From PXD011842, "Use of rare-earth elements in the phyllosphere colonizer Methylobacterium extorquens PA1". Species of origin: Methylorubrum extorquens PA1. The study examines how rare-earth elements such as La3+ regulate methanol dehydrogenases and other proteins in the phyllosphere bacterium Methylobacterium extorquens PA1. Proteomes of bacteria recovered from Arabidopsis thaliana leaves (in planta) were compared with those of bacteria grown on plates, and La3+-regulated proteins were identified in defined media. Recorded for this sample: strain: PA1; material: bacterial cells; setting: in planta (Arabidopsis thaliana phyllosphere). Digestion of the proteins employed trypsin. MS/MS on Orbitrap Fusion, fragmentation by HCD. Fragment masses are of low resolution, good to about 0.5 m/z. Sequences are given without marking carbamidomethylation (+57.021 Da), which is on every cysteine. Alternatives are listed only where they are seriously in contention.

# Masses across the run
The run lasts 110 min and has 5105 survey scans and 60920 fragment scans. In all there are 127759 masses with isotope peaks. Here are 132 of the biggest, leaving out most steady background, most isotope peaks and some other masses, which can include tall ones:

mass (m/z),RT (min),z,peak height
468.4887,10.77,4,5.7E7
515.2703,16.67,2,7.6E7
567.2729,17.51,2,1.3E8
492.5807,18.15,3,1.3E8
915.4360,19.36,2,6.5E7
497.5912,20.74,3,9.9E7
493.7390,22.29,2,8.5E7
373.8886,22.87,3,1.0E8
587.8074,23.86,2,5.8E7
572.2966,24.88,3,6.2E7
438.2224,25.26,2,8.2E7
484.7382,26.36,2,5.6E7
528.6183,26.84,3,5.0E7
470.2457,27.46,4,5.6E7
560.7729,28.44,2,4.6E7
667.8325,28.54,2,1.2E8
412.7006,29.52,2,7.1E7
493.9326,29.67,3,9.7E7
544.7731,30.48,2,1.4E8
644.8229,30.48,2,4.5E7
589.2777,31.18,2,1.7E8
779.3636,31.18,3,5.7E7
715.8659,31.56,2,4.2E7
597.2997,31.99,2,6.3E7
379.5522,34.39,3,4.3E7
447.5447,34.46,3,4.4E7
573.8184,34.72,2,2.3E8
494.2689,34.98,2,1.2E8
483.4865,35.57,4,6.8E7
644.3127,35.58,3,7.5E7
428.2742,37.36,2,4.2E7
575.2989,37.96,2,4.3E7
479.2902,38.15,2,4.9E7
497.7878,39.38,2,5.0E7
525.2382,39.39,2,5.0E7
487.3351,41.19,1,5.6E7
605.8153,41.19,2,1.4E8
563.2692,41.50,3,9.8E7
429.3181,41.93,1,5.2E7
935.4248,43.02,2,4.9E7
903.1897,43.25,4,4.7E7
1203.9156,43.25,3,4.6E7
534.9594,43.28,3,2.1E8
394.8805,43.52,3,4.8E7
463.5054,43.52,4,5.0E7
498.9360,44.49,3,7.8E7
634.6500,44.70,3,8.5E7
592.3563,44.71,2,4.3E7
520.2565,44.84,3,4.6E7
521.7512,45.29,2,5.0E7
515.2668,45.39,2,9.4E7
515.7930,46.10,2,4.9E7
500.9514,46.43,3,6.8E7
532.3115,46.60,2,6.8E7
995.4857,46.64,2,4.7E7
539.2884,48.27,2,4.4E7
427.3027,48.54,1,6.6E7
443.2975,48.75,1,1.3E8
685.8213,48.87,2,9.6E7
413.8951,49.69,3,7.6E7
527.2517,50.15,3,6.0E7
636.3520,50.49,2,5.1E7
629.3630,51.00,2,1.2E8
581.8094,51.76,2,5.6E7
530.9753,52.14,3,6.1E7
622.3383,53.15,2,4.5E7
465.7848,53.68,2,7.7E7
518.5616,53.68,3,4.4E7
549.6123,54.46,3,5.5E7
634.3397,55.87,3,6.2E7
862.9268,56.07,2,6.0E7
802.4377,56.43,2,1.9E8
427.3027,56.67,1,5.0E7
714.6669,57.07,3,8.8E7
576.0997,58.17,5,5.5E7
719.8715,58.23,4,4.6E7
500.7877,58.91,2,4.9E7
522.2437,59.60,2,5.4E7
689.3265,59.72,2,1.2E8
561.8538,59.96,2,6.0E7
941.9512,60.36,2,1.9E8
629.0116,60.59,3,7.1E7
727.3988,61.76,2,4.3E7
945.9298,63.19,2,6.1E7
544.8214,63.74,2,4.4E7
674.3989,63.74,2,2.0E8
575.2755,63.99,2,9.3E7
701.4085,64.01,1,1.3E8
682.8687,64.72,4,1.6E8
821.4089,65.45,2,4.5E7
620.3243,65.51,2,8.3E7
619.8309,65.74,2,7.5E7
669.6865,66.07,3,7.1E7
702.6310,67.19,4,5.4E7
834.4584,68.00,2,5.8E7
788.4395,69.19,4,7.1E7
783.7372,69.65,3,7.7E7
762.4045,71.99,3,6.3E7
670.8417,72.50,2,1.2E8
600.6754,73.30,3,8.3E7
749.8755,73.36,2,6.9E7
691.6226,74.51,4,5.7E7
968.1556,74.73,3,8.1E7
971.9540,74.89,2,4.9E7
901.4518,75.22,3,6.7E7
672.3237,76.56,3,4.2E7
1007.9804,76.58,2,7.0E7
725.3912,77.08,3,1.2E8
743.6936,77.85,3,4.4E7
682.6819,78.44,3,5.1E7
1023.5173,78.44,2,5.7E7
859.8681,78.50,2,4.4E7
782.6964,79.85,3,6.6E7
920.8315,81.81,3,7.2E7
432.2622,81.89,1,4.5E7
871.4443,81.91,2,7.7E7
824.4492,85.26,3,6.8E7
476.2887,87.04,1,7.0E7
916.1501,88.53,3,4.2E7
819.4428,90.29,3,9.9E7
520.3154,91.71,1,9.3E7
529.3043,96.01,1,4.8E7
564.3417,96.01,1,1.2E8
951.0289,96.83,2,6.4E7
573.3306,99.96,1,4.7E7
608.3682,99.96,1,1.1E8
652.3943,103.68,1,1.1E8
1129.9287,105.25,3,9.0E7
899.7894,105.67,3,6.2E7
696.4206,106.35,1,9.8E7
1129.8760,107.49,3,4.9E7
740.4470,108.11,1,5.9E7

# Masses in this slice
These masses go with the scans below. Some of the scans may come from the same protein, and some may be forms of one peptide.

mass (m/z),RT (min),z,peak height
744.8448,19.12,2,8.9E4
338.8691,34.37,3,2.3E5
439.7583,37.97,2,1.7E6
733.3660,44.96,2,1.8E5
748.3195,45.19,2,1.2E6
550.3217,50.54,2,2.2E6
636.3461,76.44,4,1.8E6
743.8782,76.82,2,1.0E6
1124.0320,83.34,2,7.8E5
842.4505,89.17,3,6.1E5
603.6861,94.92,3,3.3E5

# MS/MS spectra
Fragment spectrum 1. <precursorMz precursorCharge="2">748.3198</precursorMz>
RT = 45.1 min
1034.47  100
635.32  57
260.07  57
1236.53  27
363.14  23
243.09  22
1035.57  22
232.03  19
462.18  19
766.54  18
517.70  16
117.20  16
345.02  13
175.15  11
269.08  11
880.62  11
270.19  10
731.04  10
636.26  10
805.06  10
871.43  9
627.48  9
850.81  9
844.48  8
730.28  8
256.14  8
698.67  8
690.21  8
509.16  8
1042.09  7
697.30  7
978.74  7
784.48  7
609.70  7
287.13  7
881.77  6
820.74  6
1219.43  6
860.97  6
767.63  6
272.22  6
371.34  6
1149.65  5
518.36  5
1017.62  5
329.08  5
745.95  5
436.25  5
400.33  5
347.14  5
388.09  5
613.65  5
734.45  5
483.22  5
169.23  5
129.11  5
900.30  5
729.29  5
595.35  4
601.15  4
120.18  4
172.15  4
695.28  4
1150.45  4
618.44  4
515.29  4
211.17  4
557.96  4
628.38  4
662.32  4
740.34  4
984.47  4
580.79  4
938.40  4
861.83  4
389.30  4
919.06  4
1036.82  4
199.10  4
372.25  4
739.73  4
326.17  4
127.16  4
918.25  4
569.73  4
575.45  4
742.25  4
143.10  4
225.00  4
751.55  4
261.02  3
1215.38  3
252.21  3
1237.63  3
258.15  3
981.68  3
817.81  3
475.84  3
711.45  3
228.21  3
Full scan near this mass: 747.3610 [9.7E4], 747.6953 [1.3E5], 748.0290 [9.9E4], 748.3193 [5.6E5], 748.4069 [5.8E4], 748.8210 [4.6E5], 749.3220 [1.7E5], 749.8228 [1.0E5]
Putative peptide: VCSDPGNMPFSER
Certainty: 0.99
Source protein: Putative XoxJ-and MxaJ-like protein (TK0001_4164, A0A2N9ATX2, Methylorubrum extorquens)
Peak assignments: 120.18 immonium F; 175.15 y1; 232.03 a2; 243.09 b2-NH3; 260.07 b2; 287.13 y2-NH3; 329.08 b3-H2O; 347.14 b3; 462.18 b4; 517.70 y9^2; 635.32 y5; 636.26 y5+i; 730.28 b7; 766.54 y6; 767.63 y6+i; 1034.47 y9; 1035.57 y9+i; 1236.53 y11; 1237.63 y11+i

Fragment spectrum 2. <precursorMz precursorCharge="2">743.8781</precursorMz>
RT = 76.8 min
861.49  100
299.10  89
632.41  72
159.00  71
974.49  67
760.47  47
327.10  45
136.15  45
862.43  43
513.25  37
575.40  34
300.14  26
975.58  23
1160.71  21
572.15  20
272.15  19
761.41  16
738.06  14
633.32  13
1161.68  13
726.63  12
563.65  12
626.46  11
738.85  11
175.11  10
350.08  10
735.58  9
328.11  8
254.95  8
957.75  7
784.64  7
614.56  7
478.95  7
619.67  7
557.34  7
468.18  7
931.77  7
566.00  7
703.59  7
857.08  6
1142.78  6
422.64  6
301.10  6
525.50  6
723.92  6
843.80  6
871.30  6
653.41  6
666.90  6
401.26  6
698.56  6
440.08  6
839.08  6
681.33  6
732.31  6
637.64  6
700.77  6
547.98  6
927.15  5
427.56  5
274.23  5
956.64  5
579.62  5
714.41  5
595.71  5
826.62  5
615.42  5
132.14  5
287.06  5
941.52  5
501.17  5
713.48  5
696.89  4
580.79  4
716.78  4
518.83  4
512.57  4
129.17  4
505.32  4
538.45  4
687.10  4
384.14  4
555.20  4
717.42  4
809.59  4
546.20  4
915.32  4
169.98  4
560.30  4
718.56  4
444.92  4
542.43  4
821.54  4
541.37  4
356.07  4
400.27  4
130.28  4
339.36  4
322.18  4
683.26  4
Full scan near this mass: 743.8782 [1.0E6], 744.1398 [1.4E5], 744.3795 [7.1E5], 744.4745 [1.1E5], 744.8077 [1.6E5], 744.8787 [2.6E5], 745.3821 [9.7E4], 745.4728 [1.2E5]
Putative peptide: YYWLTQGPGFVR
Certainty: 0.99
Source protein: Putative XoxJ-and MxaJ-like protein (TK0001_4164, A0A2N9ATX2, Methylorubrum extorquens)
Peak assignments: 159.00 immonium W; 175.11 y1; 274.23 y2; 299.10 a2; 327.10 b2; 513.25 b3; 557.34 y5-H2O; 575.40 y5; 626.46 b4; 632.41 y6; 633.32 y6+i; 760.47 y7; 761.41 y7+i; 861.49 y8; 862.43 y8+i; 956.64 y9-H2O; 974.49 y9; 975.58 y9+i; 1160.71 y10; 1161.68 y10+i

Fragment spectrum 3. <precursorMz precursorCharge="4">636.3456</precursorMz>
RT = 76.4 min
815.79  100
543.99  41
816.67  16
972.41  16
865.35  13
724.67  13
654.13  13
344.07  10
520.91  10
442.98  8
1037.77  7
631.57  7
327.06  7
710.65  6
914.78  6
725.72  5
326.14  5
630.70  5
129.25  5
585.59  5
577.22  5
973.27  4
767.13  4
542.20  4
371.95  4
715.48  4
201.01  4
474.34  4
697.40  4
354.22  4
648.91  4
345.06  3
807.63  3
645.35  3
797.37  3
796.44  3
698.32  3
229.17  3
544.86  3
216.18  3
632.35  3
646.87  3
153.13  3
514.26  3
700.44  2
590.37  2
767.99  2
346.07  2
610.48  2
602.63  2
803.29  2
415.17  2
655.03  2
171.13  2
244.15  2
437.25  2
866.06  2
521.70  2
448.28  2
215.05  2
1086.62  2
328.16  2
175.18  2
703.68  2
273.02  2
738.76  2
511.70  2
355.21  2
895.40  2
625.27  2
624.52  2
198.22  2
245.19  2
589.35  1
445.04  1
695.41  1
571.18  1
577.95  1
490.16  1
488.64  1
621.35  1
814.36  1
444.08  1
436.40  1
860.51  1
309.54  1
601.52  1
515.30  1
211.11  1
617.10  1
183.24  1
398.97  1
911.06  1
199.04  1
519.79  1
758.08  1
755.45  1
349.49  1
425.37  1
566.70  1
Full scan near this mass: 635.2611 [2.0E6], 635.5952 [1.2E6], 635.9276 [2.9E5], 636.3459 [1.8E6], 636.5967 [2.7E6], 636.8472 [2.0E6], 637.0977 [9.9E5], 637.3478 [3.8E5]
Putative peptide: QSGVPMDVVPLLHEPGRPPLTFR
Certainty: 0.99
Source protein: Putative XoxJ-and MxaJ-like protein (TK0001_4164, A0A2N9ATX2, Methylorubrum extorquens)
Peak assignments: 216.18 b2; 344.07 a4; 354.22 b4-H2O; 520.91 y9^2; 543.99 y14^3; 654.13 y11^2; 715.48 b7; 724.67 y19^3; 767.13 y13^2; 796.44 b8-H2O; 797.37 b8-NH3; 815.79 y14^2; 865.35 y15^2; 914.78 y16^2; 972.41 y17^2; 1037.77 y18^2

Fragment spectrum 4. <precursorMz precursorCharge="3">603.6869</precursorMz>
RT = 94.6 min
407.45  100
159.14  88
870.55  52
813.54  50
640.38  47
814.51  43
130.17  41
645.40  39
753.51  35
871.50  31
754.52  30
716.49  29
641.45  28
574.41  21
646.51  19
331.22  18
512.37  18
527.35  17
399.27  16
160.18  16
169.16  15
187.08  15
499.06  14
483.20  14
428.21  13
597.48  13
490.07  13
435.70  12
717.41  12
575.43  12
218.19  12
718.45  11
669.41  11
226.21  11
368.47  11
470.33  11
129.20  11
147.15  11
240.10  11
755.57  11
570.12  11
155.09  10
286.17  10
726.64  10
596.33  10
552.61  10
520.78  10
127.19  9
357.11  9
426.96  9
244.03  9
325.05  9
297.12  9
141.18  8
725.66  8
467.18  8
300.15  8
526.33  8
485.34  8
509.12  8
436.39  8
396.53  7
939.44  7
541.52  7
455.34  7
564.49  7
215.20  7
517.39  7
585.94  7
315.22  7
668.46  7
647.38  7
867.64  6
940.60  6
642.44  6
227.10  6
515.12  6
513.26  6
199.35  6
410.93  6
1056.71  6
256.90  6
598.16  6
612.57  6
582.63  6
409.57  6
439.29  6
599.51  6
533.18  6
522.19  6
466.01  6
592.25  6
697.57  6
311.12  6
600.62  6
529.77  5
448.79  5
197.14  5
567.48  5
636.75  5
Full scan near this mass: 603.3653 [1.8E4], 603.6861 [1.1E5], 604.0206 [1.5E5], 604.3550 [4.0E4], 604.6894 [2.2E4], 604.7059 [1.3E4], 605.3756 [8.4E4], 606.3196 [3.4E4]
Putative peptide: KIDVAILWGPAAGWLAK
Certainty: 0.98
Source protein: Putative XoxJ-and MxaJ-like protein (TK0001_4164, A0A2N9ATX2, Methylorubrum extorquens)
Peak assignments: 130.17 y1-NH3; 147.15 y1; 159.14 immonium W; 218.19 y2; 331.22 y3; 357.11 b3; 407.45 y8^2; 435.70 y9^2; 439.29 b4-NH3; 470.33 b8^2; 499.06 b9^2; 517.39 y4; 527.35 b5; 574.41 y5; 640.38 b6; 645.40 y6; 646.51 y6+i; 716.49 y7; 717.41 y7+i; 753.51 b7; 813.54 y8; 870.55 y9; 871.50 y9+i; 1056.71 y10

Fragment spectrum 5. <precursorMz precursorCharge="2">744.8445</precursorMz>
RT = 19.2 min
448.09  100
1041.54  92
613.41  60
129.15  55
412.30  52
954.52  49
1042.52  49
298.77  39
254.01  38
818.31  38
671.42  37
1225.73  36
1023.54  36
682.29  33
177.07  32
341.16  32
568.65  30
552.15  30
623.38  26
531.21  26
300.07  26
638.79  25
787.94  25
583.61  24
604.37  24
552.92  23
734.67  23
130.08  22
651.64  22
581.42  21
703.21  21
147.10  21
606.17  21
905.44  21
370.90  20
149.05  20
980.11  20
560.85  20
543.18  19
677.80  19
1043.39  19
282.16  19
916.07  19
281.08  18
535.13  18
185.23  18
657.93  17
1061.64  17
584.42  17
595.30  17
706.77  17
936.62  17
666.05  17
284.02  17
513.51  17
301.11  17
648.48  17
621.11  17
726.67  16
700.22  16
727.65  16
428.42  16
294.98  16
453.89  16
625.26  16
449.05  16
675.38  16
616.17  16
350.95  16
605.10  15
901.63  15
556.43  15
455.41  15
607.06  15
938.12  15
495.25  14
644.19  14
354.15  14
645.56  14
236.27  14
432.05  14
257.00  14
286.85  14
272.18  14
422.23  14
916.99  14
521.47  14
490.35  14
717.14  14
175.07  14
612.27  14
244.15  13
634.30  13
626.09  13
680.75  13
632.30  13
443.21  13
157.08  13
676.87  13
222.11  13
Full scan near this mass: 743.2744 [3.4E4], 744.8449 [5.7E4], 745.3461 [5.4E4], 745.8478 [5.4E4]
Putative peptide: KAPDTASPADSPSSSA
Certainty: 0.99
Source protein: OpgC protein (BK022_18640, A0A1S1NXP5, Methylorubrum extorquens)
Peak assignments: 177.07 y2; 412.30 b4; 448.09 y5; 449.05 y5+i; 495.25 b5-H2O; 513.51 b5; 535.13 y6; 556.43 a6; 613.41 b13^2; 632.30 y7-H2O; 671.42 b7; 818.31 y9; 905.44 y10; 954.52 b10; 1023.54 b11-H2O; 1041.54 b11; 1042.52 b11+i; 1225.73 b13

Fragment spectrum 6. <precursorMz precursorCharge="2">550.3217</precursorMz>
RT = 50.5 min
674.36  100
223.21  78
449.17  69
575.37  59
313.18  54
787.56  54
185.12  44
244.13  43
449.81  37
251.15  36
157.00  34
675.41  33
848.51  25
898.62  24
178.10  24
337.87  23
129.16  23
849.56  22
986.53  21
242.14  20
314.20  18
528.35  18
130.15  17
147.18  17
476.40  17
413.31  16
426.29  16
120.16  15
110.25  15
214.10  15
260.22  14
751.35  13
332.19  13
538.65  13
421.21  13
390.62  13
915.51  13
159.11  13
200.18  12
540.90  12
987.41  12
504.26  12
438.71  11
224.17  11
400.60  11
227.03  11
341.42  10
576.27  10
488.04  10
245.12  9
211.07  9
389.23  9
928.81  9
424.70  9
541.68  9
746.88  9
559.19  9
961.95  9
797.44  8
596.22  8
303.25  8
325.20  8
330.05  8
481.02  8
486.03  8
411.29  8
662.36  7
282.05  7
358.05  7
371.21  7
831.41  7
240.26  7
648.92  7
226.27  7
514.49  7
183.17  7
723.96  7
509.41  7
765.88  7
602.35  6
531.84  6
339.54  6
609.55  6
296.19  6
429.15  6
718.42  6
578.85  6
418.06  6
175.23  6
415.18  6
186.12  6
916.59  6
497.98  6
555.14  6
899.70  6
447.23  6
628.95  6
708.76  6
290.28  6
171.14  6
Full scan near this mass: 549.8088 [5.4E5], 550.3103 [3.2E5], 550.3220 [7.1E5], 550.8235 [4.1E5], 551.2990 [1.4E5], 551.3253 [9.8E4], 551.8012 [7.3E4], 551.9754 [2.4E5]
Putative peptide: IAQIVADELK
Certainty: 0.99
Source protein: Putative XoxJ-and MxaJ-like protein (TK0001_4164, A0A2N9ATX2, Methylorubrum extorquens)
Peak assignments: 129.16 y1-H2O; 147.18 y1; 157.00 a2; 185.12 b2; 242.14 y2-H2O; 260.22 y2; 296.19 b3-NH3; 313.18 b3; 337.87 y6^2; 371.21 y3-H2O; 389.23 y3; 426.29 b4; 504.26 y4; 575.37 y5; 576.27 y5+i; 674.36 y6; 675.41 y6+i; 787.56 y7; 915.51 y8; 916.59 y8+i; 986.53 y9; 987.41 y9+i

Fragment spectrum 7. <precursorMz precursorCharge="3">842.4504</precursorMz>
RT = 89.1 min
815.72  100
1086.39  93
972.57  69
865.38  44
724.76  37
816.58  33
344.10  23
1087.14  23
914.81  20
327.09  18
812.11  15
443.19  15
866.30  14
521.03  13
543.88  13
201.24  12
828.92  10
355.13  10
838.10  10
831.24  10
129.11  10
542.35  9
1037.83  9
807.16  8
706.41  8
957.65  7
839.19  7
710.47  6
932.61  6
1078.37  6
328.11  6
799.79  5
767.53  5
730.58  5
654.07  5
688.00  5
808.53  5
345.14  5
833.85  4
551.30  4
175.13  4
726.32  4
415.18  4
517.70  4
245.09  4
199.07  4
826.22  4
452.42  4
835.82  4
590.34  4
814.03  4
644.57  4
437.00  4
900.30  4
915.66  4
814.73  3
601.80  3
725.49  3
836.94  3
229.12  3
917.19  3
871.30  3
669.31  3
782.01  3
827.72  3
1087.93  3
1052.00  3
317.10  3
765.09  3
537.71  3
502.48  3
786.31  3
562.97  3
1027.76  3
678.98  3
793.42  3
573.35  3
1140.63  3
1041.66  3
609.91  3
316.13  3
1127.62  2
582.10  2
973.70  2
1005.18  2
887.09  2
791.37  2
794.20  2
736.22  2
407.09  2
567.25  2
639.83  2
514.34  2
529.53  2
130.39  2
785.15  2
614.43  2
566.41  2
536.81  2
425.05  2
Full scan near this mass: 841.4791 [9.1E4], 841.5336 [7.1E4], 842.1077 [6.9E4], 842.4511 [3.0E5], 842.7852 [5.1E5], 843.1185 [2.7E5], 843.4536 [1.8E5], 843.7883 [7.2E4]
Relative to scan 3, the neutral mass is about 17.02 Da lighter. Recurring here: that scan's y9^2, y14^2, y15^2, y16^2, y18^2 and y19^3. Shifted by that mass: scan 3's b2 to 199.07.
Putative peptide: [Gln->pyro-Glu]-QSGVPMDVVPLLHEPGRPPLTFR
Certainty: 0.99
Source protein: Putative XoxJ-and MxaJ-like protein (TK0001_4164, A0A2N9ATX2, Methylorubrum extorquens)
Peak assignments: 175.13 y1; 199.07 b2; 327.09 a4; 355.13 b4; 521.03 y9^2; 724.76 y19^3; 815.72 y14^2; 865.38 y15^2; 914.81 y16^2; 1037.83 y18^2; 1086.39 y19^2

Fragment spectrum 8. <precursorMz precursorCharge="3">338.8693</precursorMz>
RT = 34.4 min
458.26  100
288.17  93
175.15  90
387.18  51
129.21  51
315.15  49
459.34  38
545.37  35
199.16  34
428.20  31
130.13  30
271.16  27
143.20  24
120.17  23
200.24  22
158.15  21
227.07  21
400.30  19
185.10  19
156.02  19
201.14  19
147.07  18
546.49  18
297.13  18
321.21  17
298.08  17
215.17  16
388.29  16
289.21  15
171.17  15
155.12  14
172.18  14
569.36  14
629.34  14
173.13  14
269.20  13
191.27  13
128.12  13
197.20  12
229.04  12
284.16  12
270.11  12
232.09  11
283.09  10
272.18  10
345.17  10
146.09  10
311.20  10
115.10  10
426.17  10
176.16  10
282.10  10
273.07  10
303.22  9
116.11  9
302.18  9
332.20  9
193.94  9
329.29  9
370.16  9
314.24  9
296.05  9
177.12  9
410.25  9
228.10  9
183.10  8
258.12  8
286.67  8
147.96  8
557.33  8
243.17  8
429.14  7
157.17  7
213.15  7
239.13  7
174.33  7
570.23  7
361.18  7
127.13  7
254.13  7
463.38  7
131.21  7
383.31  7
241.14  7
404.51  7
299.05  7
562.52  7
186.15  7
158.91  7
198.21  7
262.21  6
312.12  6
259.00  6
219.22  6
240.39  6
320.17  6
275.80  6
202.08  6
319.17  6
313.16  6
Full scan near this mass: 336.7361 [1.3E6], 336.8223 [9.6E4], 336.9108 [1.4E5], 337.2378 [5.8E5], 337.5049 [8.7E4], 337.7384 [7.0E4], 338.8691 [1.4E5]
Putative peptide: KADIEAVLR
Certainty: 0.99
Source protein: Putative XoxJ-and MxaJ-like protein (TK0001_4164, A0A2N9ATX2, Methylorubrum extorquens)
Peak assignments: 175.15 y1; 183.10 b2-NH3; 288.17 y2; 297.13 b3-H2O; 315.15 b3; 387.18 y3; 388.29 y3+i; 428.20 b4; 429.14 b4+i; 458.26 y4; 459.34 y4+i; 557.33 b5

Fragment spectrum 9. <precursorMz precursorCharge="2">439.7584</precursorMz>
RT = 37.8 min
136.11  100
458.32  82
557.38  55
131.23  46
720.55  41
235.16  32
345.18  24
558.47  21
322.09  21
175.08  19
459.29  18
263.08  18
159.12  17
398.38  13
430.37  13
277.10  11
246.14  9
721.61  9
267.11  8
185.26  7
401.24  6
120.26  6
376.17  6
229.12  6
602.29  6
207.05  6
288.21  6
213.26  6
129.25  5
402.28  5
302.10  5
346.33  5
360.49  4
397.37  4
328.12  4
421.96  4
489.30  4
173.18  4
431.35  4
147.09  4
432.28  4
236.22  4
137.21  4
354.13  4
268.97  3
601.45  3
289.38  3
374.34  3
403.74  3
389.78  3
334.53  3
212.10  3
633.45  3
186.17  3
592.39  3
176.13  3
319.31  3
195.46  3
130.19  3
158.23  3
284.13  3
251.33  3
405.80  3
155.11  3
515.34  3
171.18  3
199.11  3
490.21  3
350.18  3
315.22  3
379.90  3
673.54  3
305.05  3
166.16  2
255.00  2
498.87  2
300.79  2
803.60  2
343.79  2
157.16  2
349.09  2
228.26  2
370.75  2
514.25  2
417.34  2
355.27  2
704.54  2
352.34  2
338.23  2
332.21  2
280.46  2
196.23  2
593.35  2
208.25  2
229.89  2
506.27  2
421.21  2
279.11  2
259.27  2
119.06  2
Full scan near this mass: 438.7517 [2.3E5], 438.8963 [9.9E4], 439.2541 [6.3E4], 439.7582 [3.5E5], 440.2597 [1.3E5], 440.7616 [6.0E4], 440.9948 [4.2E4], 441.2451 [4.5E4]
Putative peptide: SAYVLVAR
Certainty: 0.99
Source protein: Putative XoxJ-and MxaJ-like protein (TK0001_4164, A0A2N9ATX2, Methylorubrum extorquens)
Peak assignments: 131.23 a2; 136.11 immonium Y; 159.12 b2; 175.08 y1; 229.12 y2-NH3; 246.14 y2; 322.09 b3; 345.18 y3; 421.21 b4; 458.32 y4; 459.29 y4+i; 557.38 y5; 558.47 y5+i; 633.45 b6; 720.55 y6; 721.61 y6+i

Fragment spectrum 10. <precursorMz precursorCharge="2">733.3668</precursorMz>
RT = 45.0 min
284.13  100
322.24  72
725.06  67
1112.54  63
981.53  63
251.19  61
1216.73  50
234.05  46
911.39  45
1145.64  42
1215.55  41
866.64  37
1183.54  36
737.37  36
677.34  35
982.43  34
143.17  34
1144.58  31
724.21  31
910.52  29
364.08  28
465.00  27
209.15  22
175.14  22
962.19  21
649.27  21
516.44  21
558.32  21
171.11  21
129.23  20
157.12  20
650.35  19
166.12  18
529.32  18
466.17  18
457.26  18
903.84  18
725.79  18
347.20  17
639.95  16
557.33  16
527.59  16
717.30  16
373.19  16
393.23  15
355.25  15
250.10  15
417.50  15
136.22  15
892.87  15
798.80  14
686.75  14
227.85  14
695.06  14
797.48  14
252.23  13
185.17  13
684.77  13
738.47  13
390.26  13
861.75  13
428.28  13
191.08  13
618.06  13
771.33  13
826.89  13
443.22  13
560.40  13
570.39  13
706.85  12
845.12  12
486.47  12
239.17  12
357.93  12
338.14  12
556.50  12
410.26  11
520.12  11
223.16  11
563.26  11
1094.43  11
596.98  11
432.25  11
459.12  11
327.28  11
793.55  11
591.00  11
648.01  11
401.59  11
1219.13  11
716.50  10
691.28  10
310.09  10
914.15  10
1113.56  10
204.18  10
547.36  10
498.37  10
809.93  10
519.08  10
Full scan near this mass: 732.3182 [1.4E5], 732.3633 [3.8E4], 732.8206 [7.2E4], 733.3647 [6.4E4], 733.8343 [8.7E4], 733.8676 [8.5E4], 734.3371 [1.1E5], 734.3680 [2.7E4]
Putative peptide: IHAYAPYAFGAER
Certainty: 0.99
Source protein: Putative XoxJ-and MxaJ-like protein (TK0001_4164, A0A2N9ATX2, Methylorubrum extorquens)
Peak assignments: 136.22 immonium Y; 157.12 y1-H2O; 175.14 y1; 223.16 a2; 251.19 b2; 322.24 b3; 432.25 y4; 457.26 a4; 650.35 y6; 724.21 p-H2O^2; 910.52 y8; 981.53 y9; 982.43 y9+i; 1144.58 y10; 1215.55 y11

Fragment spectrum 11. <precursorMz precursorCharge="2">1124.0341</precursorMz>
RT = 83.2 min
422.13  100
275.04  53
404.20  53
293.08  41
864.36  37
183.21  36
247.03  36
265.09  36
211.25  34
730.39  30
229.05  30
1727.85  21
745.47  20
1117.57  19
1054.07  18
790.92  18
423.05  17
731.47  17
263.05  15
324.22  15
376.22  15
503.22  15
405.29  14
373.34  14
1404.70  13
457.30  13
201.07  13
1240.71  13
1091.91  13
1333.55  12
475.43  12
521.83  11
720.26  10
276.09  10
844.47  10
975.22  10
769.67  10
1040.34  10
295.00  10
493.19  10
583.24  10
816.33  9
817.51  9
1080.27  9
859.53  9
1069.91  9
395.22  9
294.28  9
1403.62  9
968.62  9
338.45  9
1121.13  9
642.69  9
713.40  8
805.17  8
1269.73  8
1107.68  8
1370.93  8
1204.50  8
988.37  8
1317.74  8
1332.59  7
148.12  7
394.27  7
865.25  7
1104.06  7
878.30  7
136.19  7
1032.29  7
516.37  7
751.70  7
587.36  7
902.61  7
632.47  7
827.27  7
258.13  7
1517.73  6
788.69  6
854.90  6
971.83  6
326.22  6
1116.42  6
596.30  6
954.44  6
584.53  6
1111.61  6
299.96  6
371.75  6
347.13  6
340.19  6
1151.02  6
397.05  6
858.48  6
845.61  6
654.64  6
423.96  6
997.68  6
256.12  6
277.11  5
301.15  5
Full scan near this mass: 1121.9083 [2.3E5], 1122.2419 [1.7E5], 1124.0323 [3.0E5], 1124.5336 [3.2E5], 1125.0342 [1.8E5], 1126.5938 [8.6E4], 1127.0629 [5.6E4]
Putative peptide: EYEVPLLAEEDTKPLDAADE
Certainty: 0.99
Source protein: Putative XoxJ-and MxaJ-like protein (TK0001_4164, A0A2N9ATX2, Methylorubrum extorquens)
Peak assignments: 136.19 immonium Y; 148.12 y1; 263.05 y2; 265.09 a2; 275.04 b2-H2O; 293.08 b2; 394.27 a3; 404.20 b3-H2O; 422.13 b3; 423.05 b3+i; 493.19 a4; 503.22 b4-H2O; 713.40 b6-H2O; 730.39 y7; 844.47 b7; 845.61 b7+i; 854.90 y16-H2O^2; 858.48 y8; 864.36 y16^2 or b15^2; 1332.59 y12; 1403.62 y13; 1517.73 b13; 1727.85 b15

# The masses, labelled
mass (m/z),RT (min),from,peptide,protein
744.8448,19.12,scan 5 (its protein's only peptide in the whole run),KAPDTASPADSPSSSA,OpgC protein (A0A1S1NXP5) (rests on one peptide)
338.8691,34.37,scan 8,KADIEAVLR,Putative XoxJ-and MxaJ-like protein (A0A2N9ATX2)
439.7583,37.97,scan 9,SAYVLVAR,Putative XoxJ-and MxaJ-like protein (A0A2N9ATX2)
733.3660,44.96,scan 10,IHAYAPYAFGAER,Putative XoxJ-and MxaJ-like protein (A0A2N9ATX2)
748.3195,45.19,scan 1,VCSDPGNMPFSER,Putative XoxJ-and MxaJ-like protein (A0A2N9ATX2)
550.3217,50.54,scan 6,IAQIVADELK,Putative XoxJ-and MxaJ-like protein (A0A2N9ATX2)
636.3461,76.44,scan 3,QSGVPMDVVPLLHEPGRPPLTFR,Putative XoxJ-and MxaJ-like protein (A0A2N9ATX2)
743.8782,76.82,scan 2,YYWLTQGPGFVR,Putative XoxJ-and MxaJ-like protein (A0A2N9ATX2)
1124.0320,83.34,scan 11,EYEVPLLAEEDTKPLDAADE,Putative XoxJ-and MxaJ-like protein (A0A2N9ATX2)
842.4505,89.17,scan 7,[Gln->pyro-Glu]-QSGVPMDVVPLLHEPGRPPLTFR,Putative XoxJ-and MxaJ-like protein (A0A2N9ATX2)
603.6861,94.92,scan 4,KIDVAILWGPAAGWLAK,Putative XoxJ-and MxaJ-like protein (A0A2N9ATX2)

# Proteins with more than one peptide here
- Scans 1, 2, 3, 4, 6, 7, 8, 9, 10 and 11: 9 peptides of Putative XoxJ-and MxaJ-like protein (TK0001_4164, A0A2N9ATX2, Methylorubrum extorquens). These scans cover residues 40-52, 61-70, 75-86, 115-122, 164-176, 193-232 and 256-284 of its 284 residues.